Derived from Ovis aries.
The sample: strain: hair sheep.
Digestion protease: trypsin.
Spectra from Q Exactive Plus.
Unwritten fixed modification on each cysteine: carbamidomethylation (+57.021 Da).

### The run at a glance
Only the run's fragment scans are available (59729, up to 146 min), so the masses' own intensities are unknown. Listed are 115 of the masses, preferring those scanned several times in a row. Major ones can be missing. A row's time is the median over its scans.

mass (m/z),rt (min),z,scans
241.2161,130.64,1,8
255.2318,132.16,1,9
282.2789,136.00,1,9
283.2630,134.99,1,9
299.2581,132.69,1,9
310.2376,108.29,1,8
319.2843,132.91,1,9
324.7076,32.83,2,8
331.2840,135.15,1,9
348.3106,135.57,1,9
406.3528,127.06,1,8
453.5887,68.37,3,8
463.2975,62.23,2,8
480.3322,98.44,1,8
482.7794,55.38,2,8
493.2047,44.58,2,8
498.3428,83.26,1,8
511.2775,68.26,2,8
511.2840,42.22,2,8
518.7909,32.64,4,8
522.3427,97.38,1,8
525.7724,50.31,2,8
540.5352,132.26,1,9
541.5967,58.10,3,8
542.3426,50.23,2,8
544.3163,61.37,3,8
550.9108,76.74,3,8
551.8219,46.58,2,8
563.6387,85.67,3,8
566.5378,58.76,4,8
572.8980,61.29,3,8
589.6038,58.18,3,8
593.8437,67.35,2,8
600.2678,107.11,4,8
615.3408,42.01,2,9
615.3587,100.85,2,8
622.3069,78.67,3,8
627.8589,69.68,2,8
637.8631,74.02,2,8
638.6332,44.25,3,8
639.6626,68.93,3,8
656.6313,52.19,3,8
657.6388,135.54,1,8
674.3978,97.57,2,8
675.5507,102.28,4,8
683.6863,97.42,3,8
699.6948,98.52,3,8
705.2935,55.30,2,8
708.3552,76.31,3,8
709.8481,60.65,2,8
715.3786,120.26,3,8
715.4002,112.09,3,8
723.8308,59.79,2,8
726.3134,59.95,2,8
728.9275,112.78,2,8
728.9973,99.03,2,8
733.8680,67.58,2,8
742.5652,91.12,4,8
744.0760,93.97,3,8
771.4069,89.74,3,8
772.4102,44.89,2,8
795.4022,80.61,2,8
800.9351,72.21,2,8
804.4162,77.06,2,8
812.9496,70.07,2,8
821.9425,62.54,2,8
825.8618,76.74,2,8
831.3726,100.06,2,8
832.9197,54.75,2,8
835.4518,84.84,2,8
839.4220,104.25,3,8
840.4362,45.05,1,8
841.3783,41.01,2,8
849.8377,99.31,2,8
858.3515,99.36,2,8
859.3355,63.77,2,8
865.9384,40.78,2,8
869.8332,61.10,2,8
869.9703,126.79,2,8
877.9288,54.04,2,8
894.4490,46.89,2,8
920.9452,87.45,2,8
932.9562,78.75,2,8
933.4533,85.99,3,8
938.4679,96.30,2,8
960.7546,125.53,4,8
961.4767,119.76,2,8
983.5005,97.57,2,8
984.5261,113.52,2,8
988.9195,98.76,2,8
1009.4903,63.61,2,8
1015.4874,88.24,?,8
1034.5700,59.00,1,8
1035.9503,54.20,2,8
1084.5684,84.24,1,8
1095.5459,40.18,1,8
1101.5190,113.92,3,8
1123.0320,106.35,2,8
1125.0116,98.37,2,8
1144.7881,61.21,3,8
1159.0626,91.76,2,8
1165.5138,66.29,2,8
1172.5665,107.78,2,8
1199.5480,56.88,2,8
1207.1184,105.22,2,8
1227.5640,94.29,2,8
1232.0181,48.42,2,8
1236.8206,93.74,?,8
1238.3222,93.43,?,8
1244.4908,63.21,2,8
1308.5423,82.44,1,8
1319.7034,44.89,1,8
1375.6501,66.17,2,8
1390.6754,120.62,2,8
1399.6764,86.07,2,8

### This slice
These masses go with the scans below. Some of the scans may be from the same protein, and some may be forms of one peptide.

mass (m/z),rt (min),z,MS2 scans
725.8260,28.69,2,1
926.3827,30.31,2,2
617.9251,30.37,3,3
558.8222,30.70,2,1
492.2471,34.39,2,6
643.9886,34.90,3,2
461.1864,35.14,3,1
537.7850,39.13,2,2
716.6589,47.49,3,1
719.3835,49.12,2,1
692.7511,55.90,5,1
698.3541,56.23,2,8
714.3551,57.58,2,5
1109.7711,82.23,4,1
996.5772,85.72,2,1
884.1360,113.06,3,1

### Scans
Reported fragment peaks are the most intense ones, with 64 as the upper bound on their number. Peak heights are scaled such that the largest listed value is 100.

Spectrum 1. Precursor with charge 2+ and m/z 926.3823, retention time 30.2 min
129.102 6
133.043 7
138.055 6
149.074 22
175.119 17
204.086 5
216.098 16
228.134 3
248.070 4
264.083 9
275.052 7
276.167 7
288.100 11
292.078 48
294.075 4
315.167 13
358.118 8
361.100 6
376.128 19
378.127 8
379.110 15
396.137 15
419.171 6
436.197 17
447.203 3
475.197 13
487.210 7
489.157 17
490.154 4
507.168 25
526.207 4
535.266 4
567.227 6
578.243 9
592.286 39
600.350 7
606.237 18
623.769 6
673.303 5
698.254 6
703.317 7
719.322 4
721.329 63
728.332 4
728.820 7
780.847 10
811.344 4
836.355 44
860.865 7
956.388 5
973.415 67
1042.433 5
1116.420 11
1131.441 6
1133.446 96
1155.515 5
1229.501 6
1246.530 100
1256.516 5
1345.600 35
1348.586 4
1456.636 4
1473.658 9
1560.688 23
Peak identities: 175.119 y1+; 276.167 y2+; 436.197 y3+; 535.266 y4+; 592.286 y5+; 721.329 y6+; 836.355 y7+; 973.415 y8+; 487.210 y8++; 1133.446 y9+; 567.227 y9++; 1246.530 y10+; 623.769 y10++; 1345.600 y11+; 673.303 y11++; 1473.658 y12+; 1560.688 y13+; 780.847 y13++; 860.865 y14++; 292.078 b2+; 379.110 b3+; 507.168 b4+; 606.237 b5+; 719.322 b6+; 1131.441 b9+; 419.171 y3-NH3+; 703.317 y6-H2O+; 956.388 y8-NH3+; 1116.420 y9-NH3+; 1229.501 y10-NH3+; 1456.636 y12-NH3+; 728.332 y12-H2O++; 728.820 y12-NH3++; 361.100 b3-H2O+; 489.157 b4-H2O+; 264.083 a2+; 578.243 a5+; 216.098 int SQ; 228.134 int QV; 248.070 int CS; 315.167 int SQV; 358.118 int CSQ-H2O; 376.128 int CSQ; 475.197 int CSQV; 526.207 int LCHD; 133.043 immonium C(cam)
Peptide call: MCSQVLCHDEGVCTR (near certain, 99%)

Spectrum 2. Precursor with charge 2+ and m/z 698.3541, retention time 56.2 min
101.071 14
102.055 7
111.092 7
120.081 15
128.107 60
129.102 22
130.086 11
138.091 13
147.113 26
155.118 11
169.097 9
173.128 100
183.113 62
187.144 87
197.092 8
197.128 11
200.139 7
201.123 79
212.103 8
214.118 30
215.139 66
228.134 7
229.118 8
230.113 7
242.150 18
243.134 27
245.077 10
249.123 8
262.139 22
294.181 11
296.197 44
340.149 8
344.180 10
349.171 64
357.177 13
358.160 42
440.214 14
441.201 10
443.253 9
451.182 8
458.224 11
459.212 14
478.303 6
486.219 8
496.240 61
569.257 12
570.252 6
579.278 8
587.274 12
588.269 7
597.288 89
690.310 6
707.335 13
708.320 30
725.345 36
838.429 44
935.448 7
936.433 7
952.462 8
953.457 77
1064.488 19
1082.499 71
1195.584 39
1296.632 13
Peak identities: 147.113 y1+; 262.139 y2+; 349.171 y3+; 496.240 y4+; 597.288 y5+; 725.345 y6+; 838.429 y7+; 953.457 y8+; 1082.499 y9+; 1195.584 y10+; 1296.632 y11+; 201.123 b2+; 443.253 b4+; 129.102 y1-H2O+; 130.086 y1-NH3+; 579.278 y5-H2O+; 707.335 y6-H2O+; 708.320 y6-NH3+; 935.448 y8-H2O+; 936.433 y8-NH3+; 1064.488 y9-H2O+; 183.113 b2-H2O+; 296.197 b3-H2O+; 173.128 a2+; 187.144 int TL-CO; 197.128 int TL-H2O; 212.103 int QT-H2O; 215.139 int TL; 229.118 int DL; 230.113 int QT; 242.150 int LQ; 243.134 int LE; 245.077 int ED; 249.123 int TF; 340.149 int LED-H2O; 344.180 int TLE; 357.177 int DLQ; 358.160 int LED; 451.182 int TFSD; 458.224 int DLQT; 459.212 int TLED; 486.219 int EDLQ; 101.071 immonium Q; 102.055 immonium E; 120.081 immonium F
Peptide call: VTLEDLQTFSDK (near certain, 99%)

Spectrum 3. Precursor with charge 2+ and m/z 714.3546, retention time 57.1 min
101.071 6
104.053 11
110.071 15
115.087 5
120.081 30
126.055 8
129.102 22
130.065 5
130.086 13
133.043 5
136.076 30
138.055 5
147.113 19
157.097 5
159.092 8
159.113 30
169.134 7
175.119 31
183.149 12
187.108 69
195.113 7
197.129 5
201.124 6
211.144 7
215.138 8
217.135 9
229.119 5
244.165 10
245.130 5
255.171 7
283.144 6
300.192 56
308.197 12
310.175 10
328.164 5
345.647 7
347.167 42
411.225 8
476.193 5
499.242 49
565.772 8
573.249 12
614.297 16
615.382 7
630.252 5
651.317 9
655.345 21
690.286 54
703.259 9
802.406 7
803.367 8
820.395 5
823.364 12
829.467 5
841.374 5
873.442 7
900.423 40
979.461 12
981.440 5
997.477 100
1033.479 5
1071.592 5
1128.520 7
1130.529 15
Peak identities: 175.119 y1+; 347.167 y3+; 690.286 y6+; 345.647 y6++; 803.367 y7+; 900.423 y8+; 997.477 y9+; 499.242 y9++; 1128.520 y10+; 187.108 b2+; 300.192 b3+; 979.461 y9-H2O+; 159.113 a2+; 183.149 int PI-CO; 195.113 int PP; 211.144 int PI; 217.135 int LM-CO; 245.130 int LM; 308.197 int PPI; 651.317 int PPIPMD; 104.053 immonium M
Peptide call: SVLMPPIPMDGDR (near certain, 99%)

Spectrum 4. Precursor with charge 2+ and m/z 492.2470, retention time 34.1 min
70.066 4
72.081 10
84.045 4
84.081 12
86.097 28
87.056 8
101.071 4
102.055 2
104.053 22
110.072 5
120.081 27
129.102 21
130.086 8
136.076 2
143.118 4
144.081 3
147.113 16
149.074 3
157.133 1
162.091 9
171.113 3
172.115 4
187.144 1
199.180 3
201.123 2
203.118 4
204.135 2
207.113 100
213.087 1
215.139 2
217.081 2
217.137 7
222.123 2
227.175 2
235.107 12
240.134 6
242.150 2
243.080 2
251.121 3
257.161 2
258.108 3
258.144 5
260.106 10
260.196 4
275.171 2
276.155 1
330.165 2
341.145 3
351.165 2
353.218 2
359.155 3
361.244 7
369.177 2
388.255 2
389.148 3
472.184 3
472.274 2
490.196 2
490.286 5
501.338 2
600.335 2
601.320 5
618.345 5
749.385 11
Peak identities: 147.113 y1+; 260.196 y2+; 361.244 y3+; 490.286 y4+; 618.345 y5+; 749.385 y6+; 235.107 b2+; 129.102 y1-H2O+; 130.086 y1-NH3+; 472.274 y4-H2O+; 600.335 y5-H2O+; 601.320 y5-NH3+; 207.113 a2+; 187.144 int TL-CO; 215.139 int TL; 258.108 int QE; 260.106 int MQ; 341.145 int QET-H2O; 359.155 int QET; 389.148 int MQE; 490.196 int MQET; 84.045 immonium E-H2O; 84.081 immonium K-NH3; 86.097 immonium L/I; 101.071 immonium Q; 102.055 immonium E; 104.053 immonium M; 120.081 immonium F
Peptide call: SFMQETLK (near certain, 99%)

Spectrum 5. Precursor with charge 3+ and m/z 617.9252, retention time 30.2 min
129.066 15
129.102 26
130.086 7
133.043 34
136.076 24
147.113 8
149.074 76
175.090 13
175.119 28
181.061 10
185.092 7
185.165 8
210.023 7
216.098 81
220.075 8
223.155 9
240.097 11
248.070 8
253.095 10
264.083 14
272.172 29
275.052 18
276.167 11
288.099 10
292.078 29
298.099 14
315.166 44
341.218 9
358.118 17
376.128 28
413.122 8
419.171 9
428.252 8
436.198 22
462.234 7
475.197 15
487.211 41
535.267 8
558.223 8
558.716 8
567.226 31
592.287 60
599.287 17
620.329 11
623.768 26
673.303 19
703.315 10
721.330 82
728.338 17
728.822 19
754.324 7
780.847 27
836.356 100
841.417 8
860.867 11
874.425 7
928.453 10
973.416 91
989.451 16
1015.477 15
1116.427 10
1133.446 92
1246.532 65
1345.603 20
The same neutral mass as scan 1, in a different charge state and at about the same time. Recurring here: that scan's y9+, y9++, y10+, y10++, y11+, y11++, y13++ and y14++.
Peak identities: 175.119 y1+; 276.167 y2+; 436.198 y3+; 535.267 y4+; 592.287 y5+; 721.330 y6+; 836.356 y7+; 973.416 y8+; 487.211 y8++; 1133.446 y9+; 567.226 y9++; 1246.532 y10+; 623.768 y10++; 1345.603 y11+; 673.303 y11++; 780.847 y13++; 860.867 y14++; 292.078 b2+; 419.171 y3-NH3+; 703.315 y6-H2O+; 1116.427 y9-NH3+; 558.223 y9-H2O++; 558.716 y9-NH3++; 728.822 y12-NH3++; 264.083 a2+; 216.098 int SQ; 220.075 int CS-CO; 248.070 int CS; 253.095 int HD; 298.099 int CH; 315.166 int SQV; 341.218 int QVL; 358.118 int CSQ-H2O; 376.128 int CSQ; 413.122 int CHD; 428.252 int SQVL; 475.197 int CSQV; 133.043 immonium C(cam)
Peptide call: MCSQVLCHDEGVCTR (near certain, 99%)

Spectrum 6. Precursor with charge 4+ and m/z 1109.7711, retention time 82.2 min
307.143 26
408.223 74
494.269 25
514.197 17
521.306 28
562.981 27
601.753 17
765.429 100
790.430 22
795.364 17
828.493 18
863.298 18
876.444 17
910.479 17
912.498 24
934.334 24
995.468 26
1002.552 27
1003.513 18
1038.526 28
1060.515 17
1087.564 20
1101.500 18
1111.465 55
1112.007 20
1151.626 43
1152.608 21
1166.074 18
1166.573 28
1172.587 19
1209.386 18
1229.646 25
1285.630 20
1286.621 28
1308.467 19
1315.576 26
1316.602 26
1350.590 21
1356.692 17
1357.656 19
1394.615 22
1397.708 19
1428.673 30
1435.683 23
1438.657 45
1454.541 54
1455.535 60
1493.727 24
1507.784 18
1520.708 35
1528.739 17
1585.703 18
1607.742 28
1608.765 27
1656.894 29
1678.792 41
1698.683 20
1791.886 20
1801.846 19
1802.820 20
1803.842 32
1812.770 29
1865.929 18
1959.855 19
Peak identities: nothing assigned
Peptide call: no reliable match

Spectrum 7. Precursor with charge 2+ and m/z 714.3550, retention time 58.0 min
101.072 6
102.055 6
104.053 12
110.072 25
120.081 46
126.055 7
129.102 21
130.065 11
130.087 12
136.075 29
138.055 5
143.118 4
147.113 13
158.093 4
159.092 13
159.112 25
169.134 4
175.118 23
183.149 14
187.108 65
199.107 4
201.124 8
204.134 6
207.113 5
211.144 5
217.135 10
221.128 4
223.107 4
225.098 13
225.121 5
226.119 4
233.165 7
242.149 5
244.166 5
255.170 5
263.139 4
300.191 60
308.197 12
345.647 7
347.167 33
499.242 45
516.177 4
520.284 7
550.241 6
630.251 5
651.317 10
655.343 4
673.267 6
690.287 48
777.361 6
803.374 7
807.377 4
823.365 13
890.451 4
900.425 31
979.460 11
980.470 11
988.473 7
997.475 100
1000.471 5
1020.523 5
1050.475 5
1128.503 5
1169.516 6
Same precursor as scan 3. Shared peaks include that scan's y1+, y3+, y6+, y6++, y7+, y8+, y9+ and y9++.
Peak identities: 175.118 y1+; 347.167 y3+; 690.287 y6+; 345.647 y6++; 803.374 y7+; 900.425 y8+; 997.475 y9+; 499.242 y9++; 187.108 b2+; 300.191 b3+; 158.093 y1-NH3+; 673.267 y6-NH3+; 979.460 y9-H2O+; 159.112 a2+; 183.149 int PI-CO; 211.144 int PI; 308.197 int PPI; 516.177 int PMDGD; 651.317 int PPIPMD; 104.053 immonium M; 980.470 y9-H2O+ iso1
Peptide call: SVLMPPIPMDGDR (near certain, 99%)

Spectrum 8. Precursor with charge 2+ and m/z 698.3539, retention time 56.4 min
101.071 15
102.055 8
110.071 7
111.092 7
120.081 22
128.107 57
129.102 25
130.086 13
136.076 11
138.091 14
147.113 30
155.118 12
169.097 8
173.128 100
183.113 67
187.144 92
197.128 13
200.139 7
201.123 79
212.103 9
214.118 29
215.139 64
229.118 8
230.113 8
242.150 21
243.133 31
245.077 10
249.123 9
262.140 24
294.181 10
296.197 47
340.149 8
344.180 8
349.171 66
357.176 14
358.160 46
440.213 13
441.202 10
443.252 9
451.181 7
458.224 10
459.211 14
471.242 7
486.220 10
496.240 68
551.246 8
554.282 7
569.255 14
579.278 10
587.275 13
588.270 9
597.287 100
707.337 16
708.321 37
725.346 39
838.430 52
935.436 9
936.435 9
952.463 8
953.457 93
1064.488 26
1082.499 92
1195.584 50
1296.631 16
Same precursor as scan 2 and at about the same time. The peaks in common include that scan's y4+, y5+, y6+, y7+, y8+, y9+, y10+ and y11+.
Peak identities: 147.113 y1+; 262.140 y2+; 349.171 y3+; 496.240 y4+; 597.287 y5+; 725.346 y6+; 838.430 y7+; 953.457 y8+; 1082.499 y9+; 1195.584 y10+; 1296.631 y11+; 201.123 b2+; 443.252 b4+; 129.102 y1-H2O+; 130.086 y1-NH3+; 579.278 y5-H2O+; 707.337 y6-H2O+; 708.321 y6-NH3+; 936.435 y8-NH3+; 1064.488 y9-H2O+; 183.113 b2-H2O+; 296.197 b3-H2O+; 173.128 a2+; 187.144 int TL-CO; 197.128 int TL-H2O; 212.103 int QT-H2O; 215.139 int TL; 229.118 int DL; 230.113 int QT; 242.150 int LQ; 243.133 int LE; 245.077 int ED; 249.123 int TF; 340.149 int LED-H2O; 344.180 int TLE; 357.176 int DLQ; 358.160 int LED; 451.181 int TFSD; 458.224 int DLQT; 459.211 int TLED; 471.242 int LEDL; 486.220 int EDLQ; 101.071 immonium Q; 102.055 immonium E; 120.081 immonium F
Peptide call: VTLEDLQTFSDK (near certain, 99%)

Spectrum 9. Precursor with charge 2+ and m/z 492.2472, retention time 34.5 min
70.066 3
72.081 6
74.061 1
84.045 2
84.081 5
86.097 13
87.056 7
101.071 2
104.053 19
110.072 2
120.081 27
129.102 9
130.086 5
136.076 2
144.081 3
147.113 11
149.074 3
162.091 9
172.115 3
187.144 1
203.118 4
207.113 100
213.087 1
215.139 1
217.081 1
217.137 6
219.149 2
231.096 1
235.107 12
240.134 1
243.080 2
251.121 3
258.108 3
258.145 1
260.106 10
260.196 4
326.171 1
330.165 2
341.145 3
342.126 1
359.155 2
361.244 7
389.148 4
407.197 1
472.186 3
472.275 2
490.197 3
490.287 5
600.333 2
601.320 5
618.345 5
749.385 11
Same precursor as scan 4 and at about the same time. Recurring here: that scan's b2+, y1+, y2+, y3+, y4+, y5+ and y6+.
Peak identities: 147.113 y1+; 260.196 y2+; 361.244 y3+; 490.287 y4+; 618.345 y5+; 749.385 y6+; 235.107 b2+; 129.102 y1-H2O+; 130.086 y1-NH3+; 472.275 y4-H2O+; 600.333 y5-H2O+; 601.320 y5-NH3+; 207.113 a2+; 187.144 int TL-CO; 213.087 int ET-H2O; 215.139 int TL; 231.096 int ET; 258.108 int QE; 260.106 int MQ; 341.145 int QET-H2O; 359.155 int QET; 389.148 int MQE; 490.197 int MQET; 74.061 immonium T; 84.045 immonium E-H2O; 84.081 immonium K-NH3; 86.097 immonium L/I; 101.071 immonium Q; 104.053 immonium M; 120.081 immonium F
Peptide call: SFMQETLK (near certain, 99%)

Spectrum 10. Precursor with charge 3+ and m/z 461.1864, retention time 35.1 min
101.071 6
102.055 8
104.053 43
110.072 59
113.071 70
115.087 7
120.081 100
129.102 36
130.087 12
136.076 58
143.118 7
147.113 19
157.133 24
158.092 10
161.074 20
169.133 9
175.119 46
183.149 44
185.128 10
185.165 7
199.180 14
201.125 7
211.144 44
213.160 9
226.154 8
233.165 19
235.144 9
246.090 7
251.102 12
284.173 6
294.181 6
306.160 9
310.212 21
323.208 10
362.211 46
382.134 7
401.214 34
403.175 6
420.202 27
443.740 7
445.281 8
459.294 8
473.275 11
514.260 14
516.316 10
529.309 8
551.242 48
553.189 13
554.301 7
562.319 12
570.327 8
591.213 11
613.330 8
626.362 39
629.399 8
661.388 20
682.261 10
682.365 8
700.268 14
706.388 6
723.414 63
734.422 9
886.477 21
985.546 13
Peak identities: 175.119 y1+; 306.160 y2+; 420.202 y3+; 551.242 y4+; 700.268 b6+; 158.092 y1-NH3+; 403.175 y3-NH3+; 682.261 b6-H2O+; 382.134 int HED; 102.055 immonium E; 104.053 immonium M; 110.072 immonium H; 120.081 immonium F
Peptide call: GNHEDFMMNMR (near certain, 99%)
Further peaks fit a co-eluting peptide: GMPLVYPPKPER, charge 3, m/z 461.92; its peaks: 401.214 y3+; 529.309 y4+; 626.362 y5+; 723.414 y6+; 886.477 y7+; 985.546 y8+

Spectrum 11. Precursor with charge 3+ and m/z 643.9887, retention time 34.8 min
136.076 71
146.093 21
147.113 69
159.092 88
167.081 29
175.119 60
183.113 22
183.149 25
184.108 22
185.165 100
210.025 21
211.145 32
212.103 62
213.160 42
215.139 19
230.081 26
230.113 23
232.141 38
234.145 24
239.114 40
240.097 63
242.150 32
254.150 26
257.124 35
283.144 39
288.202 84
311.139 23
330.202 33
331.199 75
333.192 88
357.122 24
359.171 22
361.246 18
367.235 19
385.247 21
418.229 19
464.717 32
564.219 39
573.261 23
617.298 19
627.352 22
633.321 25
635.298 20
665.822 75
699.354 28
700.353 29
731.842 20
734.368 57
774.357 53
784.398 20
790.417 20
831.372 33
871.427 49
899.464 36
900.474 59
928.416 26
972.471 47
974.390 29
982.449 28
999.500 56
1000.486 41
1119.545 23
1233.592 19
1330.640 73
Peak identities: 147.113 y1+; 234.145 y2+; 331.199 y3+; 418.229 y4+; 633.321 y6+; 734.368 y7+; 871.427 y8+; 972.471 y9+; 1119.545 y10+; 1233.592 y11+; 617.298 y11++; 1330.640 y12+; 665.822 y12++; 213.160 b2+; 359.171 y7-NH3++; 185.165 a2+
Peptide call: VLQQMPNFTHTNTSPSK (near certain, 99%)

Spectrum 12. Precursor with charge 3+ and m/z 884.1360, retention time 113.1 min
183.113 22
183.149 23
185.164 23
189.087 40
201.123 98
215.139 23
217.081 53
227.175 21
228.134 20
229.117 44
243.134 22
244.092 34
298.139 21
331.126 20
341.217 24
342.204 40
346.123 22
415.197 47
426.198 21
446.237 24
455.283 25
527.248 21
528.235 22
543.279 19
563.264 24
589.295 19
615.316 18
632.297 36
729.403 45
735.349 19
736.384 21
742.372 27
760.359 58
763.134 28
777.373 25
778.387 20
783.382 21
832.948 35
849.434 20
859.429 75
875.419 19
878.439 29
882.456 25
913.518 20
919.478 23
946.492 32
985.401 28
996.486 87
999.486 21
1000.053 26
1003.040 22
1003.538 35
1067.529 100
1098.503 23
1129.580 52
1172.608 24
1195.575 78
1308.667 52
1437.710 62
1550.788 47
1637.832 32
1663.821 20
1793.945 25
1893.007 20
Peak identities: 446.237 y4+; 632.297 y6+; 760.359 y7+; 859.429 y8+; 996.486 y9+; 1067.529 y10+; 1195.575 y11+; 1308.667 y12+; 1437.710 y13+; 1550.788 y14+; 946.492 y17++; 1003.040 y18++; 201.123 b2+; 589.295 y11-H2O++; 183.113 b2-H2O+; 298.139 b3-H2O+; 426.198 b4-H2O+; 1000.053 b18-H2O++; 189.087 int TD-CO; 215.139 int EL-CO; 217.081 int TD; 227.175 int LI; 228.134 int VQ; 229.117 int VE; 243.134 int EL; 244.092 int DQ; 331.126 int DQS; 342.204 int IVE; 1003.538 y18++ iso1
Peptide call: VTDQSLIVELLELQAHVQGEEAAR as its M+2 isotope (near certain, 99%)

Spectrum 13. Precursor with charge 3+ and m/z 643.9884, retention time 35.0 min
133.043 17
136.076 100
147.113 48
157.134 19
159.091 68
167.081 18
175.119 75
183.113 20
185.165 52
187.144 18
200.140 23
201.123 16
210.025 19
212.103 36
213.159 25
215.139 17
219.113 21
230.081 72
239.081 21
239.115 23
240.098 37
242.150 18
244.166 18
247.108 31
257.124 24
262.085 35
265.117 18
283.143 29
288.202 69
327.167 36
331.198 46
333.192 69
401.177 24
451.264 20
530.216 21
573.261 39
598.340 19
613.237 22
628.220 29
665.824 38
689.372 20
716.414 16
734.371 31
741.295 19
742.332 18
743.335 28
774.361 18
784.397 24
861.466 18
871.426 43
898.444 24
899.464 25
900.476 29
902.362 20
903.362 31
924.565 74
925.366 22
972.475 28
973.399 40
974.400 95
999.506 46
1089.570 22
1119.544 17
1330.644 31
Same precursor as scan 11 and at about the same time. Recurring here: scan 11's y1+, y3+, y7+, y8+, y9+, y10+, y12+ and y12++.
Peak identities: 147.113 y1+; 331.198 y3+; 734.371 y7+; 871.426 y8+; 972.475 y9+; 1119.544 y10+; 1330.644 y12+; 665.824 y12++; 213.159 b2+; 451.264 b4-H2O+; 185.165 a2+
Peptide call: VLQQMPNFTHTNTSPSK (near certain, 99%)

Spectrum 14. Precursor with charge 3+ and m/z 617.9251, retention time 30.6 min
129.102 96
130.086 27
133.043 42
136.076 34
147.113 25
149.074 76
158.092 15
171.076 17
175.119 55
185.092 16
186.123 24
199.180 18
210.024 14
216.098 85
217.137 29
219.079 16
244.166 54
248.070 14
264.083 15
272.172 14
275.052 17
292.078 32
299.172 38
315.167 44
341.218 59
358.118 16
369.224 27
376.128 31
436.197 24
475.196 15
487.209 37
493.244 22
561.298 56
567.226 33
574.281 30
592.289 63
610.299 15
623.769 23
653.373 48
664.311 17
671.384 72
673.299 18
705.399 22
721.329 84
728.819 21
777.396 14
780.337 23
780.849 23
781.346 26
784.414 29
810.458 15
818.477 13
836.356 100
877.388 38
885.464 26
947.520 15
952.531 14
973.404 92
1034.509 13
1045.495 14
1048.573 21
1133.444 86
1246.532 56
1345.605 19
The same precursor as scan 5 and at about the same time. The peaks in common include that scan's y8++, y9+, y9++, y10+, y10++, y11+, y11++ and y13++.
Peak identities: 175.119 y1+; 436.197 y3+; 592.289 y5+; 721.329 y6+; 836.356 y7+; 487.209 y8++; 1133.444 y9+; 567.226 y9++; 1246.532 y10+; 623.769 y10++; 1345.605 y11+; 673.299 y11++; 780.849 y13++; 292.078 b2+; 158.092 y1-NH3+; 574.281 y5-H2O+; 728.819 y12-NH3++; 264.083 a2+; 315.167 int SQV; 341.218 int QVL; 358.118 int CSQ-H2O; 376.128 int CSQ; 475.196 int CSQV; 133.043 immonium C(cam); 781.346 y13++ iso1
Peptide call: MCSQVLCHDEGVCTR (near certain, 99%)

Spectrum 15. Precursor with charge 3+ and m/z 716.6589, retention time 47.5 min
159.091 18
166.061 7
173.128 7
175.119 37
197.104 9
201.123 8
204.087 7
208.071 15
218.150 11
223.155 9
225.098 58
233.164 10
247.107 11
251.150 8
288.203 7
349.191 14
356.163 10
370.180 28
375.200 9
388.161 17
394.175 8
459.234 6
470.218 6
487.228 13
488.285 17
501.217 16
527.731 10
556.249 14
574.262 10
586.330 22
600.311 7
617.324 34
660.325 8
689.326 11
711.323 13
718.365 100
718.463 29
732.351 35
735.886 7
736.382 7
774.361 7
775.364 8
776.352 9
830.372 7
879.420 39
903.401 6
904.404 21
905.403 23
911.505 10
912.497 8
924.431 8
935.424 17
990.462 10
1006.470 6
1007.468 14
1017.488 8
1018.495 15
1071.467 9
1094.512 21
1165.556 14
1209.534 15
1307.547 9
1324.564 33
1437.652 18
Peak identities: 175.119 y1+; 375.200 y3+; 488.285 y4+; 617.324 y5+; 732.351 y6+; 879.420 y7+; 1007.468 y8+; 1094.512 y9+; 1209.534 y10+; 1324.564 y11+; 1437.652 y12+; 225.098 b2+; 388.161 b3+; 574.262 b5+; 711.323 b6+; 356.163 b6++; 470.218 b8++; 527.731 b9++; 990.462 y8-NH3+; 1307.547 y11-NH3+; 556.249 b5-H2O+; 197.104 a2+; 223.155 int HI-CO; 251.150 int HI; 487.228 int HYSV
Peptide call: SHYSVHIDDSQFDELAER (near certain, 99%)

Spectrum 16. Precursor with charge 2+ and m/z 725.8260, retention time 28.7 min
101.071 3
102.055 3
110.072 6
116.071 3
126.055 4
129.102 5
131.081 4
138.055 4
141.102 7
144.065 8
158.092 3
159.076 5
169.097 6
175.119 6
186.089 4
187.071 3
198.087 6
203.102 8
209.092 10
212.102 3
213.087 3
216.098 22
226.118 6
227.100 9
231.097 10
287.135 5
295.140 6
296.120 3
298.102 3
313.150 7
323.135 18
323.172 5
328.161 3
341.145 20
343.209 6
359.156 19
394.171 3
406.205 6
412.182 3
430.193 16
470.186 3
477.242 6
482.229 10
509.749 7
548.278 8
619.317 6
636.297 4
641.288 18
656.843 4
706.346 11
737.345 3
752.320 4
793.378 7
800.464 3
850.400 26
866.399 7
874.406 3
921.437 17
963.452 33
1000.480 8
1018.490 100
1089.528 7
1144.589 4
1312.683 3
Peak identities: 328.161 y3+; 641.288 y6+; 866.399 y8+; 963.452 y9+; 482.229 y9++; 231.097 b2+; 752.320 y7-NH3+; 213.087 b2-H2O+; 470.186 b5-H2O+; 203.102 a2+; 101.071 immonium Q; 102.055 immonium E; 110.072 immonium H
Peptide call: TEEGAPPQPSETHA (very likely, 90%)

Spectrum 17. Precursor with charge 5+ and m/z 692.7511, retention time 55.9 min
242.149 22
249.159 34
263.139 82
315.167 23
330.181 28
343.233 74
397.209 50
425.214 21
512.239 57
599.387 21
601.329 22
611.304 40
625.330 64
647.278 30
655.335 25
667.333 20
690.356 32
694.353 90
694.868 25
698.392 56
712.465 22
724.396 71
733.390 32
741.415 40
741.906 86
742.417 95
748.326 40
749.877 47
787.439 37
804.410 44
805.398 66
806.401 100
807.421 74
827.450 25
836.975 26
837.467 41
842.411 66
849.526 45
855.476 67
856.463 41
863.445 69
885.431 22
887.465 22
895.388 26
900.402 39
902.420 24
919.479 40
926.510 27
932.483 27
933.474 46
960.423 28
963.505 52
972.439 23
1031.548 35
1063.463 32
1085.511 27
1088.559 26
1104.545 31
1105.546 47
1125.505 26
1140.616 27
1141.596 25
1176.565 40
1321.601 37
Peak identities: 343.233 y3+; 599.387 y5+; 712.465 y6+; 849.526 y7+; 698.392 y12++; 741.906 y13++; 807.421 y14++; 1088.559 y19++; 512.239 b5+; 625.330 b6+; 724.396 b7+; 926.510 b9+; 842.411 b16++; 733.390 y13-NH3++; 425.214 int LSSH
Peptide call: SLSSHLVTTDKDGNIDYMSGFQDVHIQKPVK (very likely, 90%)
Further peaks fit a co-eluting peptide: FSLNLNTNHGHILVDYSK, charge 3, m/z 691.36; its peaks: 397.209 y3+; 611.304 y5+; 837.467 y7+; 1031.548 y9+

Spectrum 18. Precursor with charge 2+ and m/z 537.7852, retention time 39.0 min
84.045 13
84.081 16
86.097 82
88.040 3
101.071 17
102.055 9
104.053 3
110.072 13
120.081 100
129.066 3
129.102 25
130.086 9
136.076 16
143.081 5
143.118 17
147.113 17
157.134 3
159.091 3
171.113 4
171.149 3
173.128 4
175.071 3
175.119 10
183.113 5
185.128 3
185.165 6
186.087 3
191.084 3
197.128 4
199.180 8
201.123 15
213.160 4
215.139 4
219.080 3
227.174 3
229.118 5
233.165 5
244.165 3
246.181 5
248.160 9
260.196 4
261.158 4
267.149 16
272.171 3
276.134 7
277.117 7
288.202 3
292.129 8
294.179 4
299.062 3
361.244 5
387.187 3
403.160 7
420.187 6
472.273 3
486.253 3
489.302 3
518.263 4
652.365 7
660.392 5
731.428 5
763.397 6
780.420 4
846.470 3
Peak identities: 147.113 y1+; 248.160 y2+; 361.244 y3+; 489.302 y4+; 652.365 y5+; 780.420 y6+; 129.102 y1-H2O+; 130.086 y1-NH3+; 472.273 y4-NH3+; 763.397 y6-NH3+; 267.149 a2+; 197.128 int IT-H2O; 215.139 int IT; 276.134 int FQ; 292.129 int QY; 420.187 int QYQ; 84.045 immonium Q-NH3; 84.081 immonium K-NH3; 86.097 immonium L/I; 101.071 immonium Q; 120.081 immonium F; 136.076 immonium Y
Peptide call: FFQYQITK (near certain, 99%)

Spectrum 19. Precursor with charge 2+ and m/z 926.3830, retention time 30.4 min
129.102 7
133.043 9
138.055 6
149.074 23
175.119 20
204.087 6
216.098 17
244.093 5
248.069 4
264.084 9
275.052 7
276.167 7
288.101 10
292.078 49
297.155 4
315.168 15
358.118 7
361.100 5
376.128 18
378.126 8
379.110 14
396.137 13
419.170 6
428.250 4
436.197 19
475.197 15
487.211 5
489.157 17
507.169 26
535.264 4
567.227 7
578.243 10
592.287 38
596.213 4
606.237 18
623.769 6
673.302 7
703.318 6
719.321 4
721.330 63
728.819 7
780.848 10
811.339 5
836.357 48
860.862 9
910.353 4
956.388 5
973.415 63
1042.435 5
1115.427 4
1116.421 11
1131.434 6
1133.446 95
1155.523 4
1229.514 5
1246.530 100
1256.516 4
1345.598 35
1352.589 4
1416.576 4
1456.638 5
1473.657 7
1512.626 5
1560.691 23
Same precursor as scan 1 and at about the same time. Shared peaks include scan 1's y10+, y10++, y11+, y11++, y12+, y13+, y13++ and y14++.
Peak identities: 175.119 y1+; 276.167 y2+; 436.197 y3+; 535.264 y4+; 592.287 y5+; 721.330 y6+; 836.357 y7+; 973.415 y8+; 487.211 y8++; 1133.446 y9+; 567.227 y9++; 1246.530 y10+; 623.769 y10++; 1345.598 y11+; 673.302 y11++; 1473.657 y12+; 1560.691 y13+; 780.848 y13++; 860.862 y14++; 292.078 b2+; 379.110 b3+; 507.169 b4+; 606.237 b5+; 719.321 b6+; 1131.434 b9+; 1416.576 b12+; 419.170 y3-NH3+; 703.318 y6-H2O+; 956.388 y8-NH3+; 1115.427 y9-H2O+; 1116.421 y9-NH3+; 1229.514 y10-NH3+; 1456.638 y12-NH3+; 728.819 y12-NH3++; 361.100 b3-H2O+; 489.157 b4-H2O+; 264.084 a2+; 578.243 a5+; 216.098 int SQ; 248.069 int CS; 297.155 int SQV-H2O; 315.168 int SQV; 358.118 int CSQ-H2O; 376.128 int CSQ; 428.250 int SQVL; 475.197 int CSQV; 133.043 immonium C(cam)
Peptide call: MCSQVLCHDEGVCTR (near certain, 99%)

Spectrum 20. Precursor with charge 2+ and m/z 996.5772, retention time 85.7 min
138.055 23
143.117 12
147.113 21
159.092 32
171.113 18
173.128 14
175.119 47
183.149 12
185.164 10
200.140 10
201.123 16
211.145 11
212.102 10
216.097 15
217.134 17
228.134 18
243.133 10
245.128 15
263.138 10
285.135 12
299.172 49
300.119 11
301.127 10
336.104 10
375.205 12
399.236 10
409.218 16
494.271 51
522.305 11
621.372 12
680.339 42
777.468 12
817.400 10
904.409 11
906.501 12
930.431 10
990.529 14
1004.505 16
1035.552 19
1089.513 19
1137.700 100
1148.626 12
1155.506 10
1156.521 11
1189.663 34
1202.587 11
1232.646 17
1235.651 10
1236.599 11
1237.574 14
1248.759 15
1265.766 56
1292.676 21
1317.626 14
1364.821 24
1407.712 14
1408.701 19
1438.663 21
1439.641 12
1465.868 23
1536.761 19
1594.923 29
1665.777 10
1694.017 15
Peak identities: 175.119 y1+; 1137.700 y10+; 1265.766 y11+; 1364.821 y12+; 1465.868 y13+; 1594.923 y14+; 1694.017 y15+; 171.113 b2+; 299.172 b3+; 143.117 a2+
Peptide call: AVQVETVQPLVLENLALR (very likely, 90%)

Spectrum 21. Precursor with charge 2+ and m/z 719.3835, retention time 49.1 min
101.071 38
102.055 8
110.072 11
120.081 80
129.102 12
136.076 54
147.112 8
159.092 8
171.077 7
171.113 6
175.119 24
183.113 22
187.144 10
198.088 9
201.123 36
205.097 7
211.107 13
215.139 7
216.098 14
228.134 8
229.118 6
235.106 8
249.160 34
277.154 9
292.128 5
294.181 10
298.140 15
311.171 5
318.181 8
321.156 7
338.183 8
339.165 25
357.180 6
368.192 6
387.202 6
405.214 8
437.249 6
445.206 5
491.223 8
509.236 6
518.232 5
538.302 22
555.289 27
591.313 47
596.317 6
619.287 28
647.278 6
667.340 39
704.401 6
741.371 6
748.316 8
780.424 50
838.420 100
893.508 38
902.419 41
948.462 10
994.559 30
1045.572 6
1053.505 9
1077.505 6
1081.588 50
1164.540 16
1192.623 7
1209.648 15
Peak identities: 175.119 y1+; 338.183 y2+; 437.249 y3+; 538.302 y4+; 667.340 y5+; 780.424 y6+; 893.508 y7+; 994.559 y8+; 1081.588 y9+; 1209.648 y10+; 229.118 b2+; 357.180 b3+; 321.156 y2-NH3+; 1192.623 y10-NH3+; 596.317 y10-H2O++; 211.107 b2-H2O+; 339.165 b3-H2O+; 102.055 a1+; 201.123 a2+; 101.071 immonium Q; 136.076 immonium Y
Peptide call: EVQSTLIETVYR (near certain, 99%)
Further peaks fit a co-eluting peptide: LGFSQPWPEAM[Oxidation]R, charge 2, m/z 717.85; its peaks: 171.113 b2+; 318.181 b3+; 405.214 b4+; 619.287 y5+; 902.419 y7+

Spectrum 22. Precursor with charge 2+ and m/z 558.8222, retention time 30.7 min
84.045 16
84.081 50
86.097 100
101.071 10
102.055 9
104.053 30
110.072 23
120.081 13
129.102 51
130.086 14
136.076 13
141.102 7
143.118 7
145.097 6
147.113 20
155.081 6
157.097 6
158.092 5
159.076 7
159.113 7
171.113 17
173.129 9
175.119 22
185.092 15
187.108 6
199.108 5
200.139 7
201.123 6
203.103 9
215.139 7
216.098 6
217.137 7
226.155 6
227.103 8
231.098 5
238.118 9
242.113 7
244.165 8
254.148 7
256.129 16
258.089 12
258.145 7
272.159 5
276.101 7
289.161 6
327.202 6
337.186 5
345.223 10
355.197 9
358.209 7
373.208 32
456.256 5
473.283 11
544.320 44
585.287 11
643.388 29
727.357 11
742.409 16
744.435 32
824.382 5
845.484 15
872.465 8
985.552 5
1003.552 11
Peak identities: 175.119 y1+; 345.223 y3+; 473.283 y4+; 544.320 y5+; 643.388 y6+; 744.435 y7+; 845.484 y8+; 1003.552 y10+; 171.113 b2+; 272.159 b3+; 373.208 b4+; 158.092 y1-NH3+; 456.256 y4-NH3+; 254.148 b3-H2O+; 355.197 b4-H2O+; 143.118 a2+; 244.165 a3+; 159.076 int GT; 173.129 int TV-CO; 185.092 int TT-H2O; 201.123 int TV; 203.103 int TT; 84.045 immonium Q-NH3; 86.097 immonium L/I; 101.071 immonium Q
Peptide call: LGTTTVAQGIR (near certain, 99%)

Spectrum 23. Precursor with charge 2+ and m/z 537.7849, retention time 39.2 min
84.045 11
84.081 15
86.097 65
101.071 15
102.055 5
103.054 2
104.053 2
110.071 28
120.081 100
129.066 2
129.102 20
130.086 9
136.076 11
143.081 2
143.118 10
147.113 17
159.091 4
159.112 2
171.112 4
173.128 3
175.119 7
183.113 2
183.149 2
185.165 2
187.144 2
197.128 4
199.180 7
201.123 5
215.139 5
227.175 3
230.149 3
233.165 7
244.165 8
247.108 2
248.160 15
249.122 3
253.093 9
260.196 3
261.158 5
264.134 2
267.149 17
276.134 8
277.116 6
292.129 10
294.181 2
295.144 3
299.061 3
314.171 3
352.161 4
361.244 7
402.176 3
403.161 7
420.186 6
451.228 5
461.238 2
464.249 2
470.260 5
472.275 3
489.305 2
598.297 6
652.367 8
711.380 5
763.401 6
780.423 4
The same precursor as scan 18 and at about the same time. The peaks in common include scan 18's y1+, y2+, y3+, y4+, y5+ and y6+.
Peak identities: 147.113 y1+; 248.160 y2+; 361.244 y3+; 489.305 y4+; 652.367 y5+; 780.423 y6+; 464.249 y7++; 295.144 b2+; 129.102 y1-H2O+; 130.086 y1-NH3+; 230.149 y2-H2O+; 472.275 y4-NH3+; 763.401 y6-NH3+; 267.149 a2+; 187.144 int IT-CO; 197.128 int IT-H2O; 215.139 int IT; 264.134 int QY-CO; 276.134 int FQ; 292.129 int QY; 420.186 int QYQ; 84.045 immonium Q-NH3; 84.081 immonium K-NH3; 86.097 immonium L/I; 101.071 immonium Q; 120.081 immonium F; 136.076 immonium Y
Peptide call: FFQYQITK (near certain, 99%)
Further peaks fit a co-eluting peptide: HDVVFLITK, charge 2, m/z 536.31; its peaks: 253.093 b2+; 352.161 b3+; 451.228 b4+; 598.297 b5+; 711.380 b6+

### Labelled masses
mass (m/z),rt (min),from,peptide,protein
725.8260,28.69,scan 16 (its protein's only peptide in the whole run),TEEGAPPQPSETHA,non-specific serine/threonine protein kinase (A0A6P3EHS2) (rests on one peptide)
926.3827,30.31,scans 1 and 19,MCSQVLCHDEGVCTR,Hyaluronidase (A0A836D3S9)
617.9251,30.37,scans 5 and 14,MCSQVLCHDEGVCTR,Hyaluronidase (A0A836D3S9)
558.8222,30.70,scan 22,LGTTTVAQGIR,PPEF1
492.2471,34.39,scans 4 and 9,SFMQETLK,Hyaluronidase (A0A836D3S9)
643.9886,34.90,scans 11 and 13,VLQQMPNFTHTNTSPSK,PPEF1
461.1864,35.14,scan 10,GNHEDFMMNMR,PPEF1
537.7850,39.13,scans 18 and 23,FFQYQITK,PPEF1
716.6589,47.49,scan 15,SHYSVHIDDSQFDELAER,PPEF1
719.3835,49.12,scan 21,EVQSTLIETVYR,PPEF1
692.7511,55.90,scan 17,SLSSHLVTTDKDGNIDYMSGFQDVHIQKPVK,PPEF1
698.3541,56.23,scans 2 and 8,VTLEDLQTFSDK,Hyaluronidase (A0A836D3S9)
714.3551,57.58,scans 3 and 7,SVLMPPIPMDGDR,PPEF1
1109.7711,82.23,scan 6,unknown,-
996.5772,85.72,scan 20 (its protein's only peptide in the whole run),AVQVETVQPLVLENLALR,RANGRF (rests on one peptide)
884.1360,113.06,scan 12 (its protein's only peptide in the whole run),VTDQSLIVELLELQAHVQGEEAAR as its M+2 isotope,RANGRF (rests on one peptide)

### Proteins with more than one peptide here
- Scans 1, 2, 4, 5, 8, 9, 14 and 19: 3 peptides of Hyaluronidase (JEQ12_015679, A0A836D3S9). These scans cover residues 425-439, 471-482 and 839-846 of its 1043 residues.
- Scans 3, 7, 10, 11, 13, 15, 17, 18, 21, 22 and 23: 8 peptides of Serine/threonine-protein phosphatase with EF-hands (PPEF1, A0A6P3THC6). These scans cover residues 158-174, 241-251, 316-328, 335-345, 454-461, 530-572 and 606-623 of its 658 residues.
- Scans 12 and 20: 2 peptides of RAN guanine nucleotide release factor (RANGRF, A0AC11CD20). These scans cover residues 51-74 and 88-105 of its 188 residues.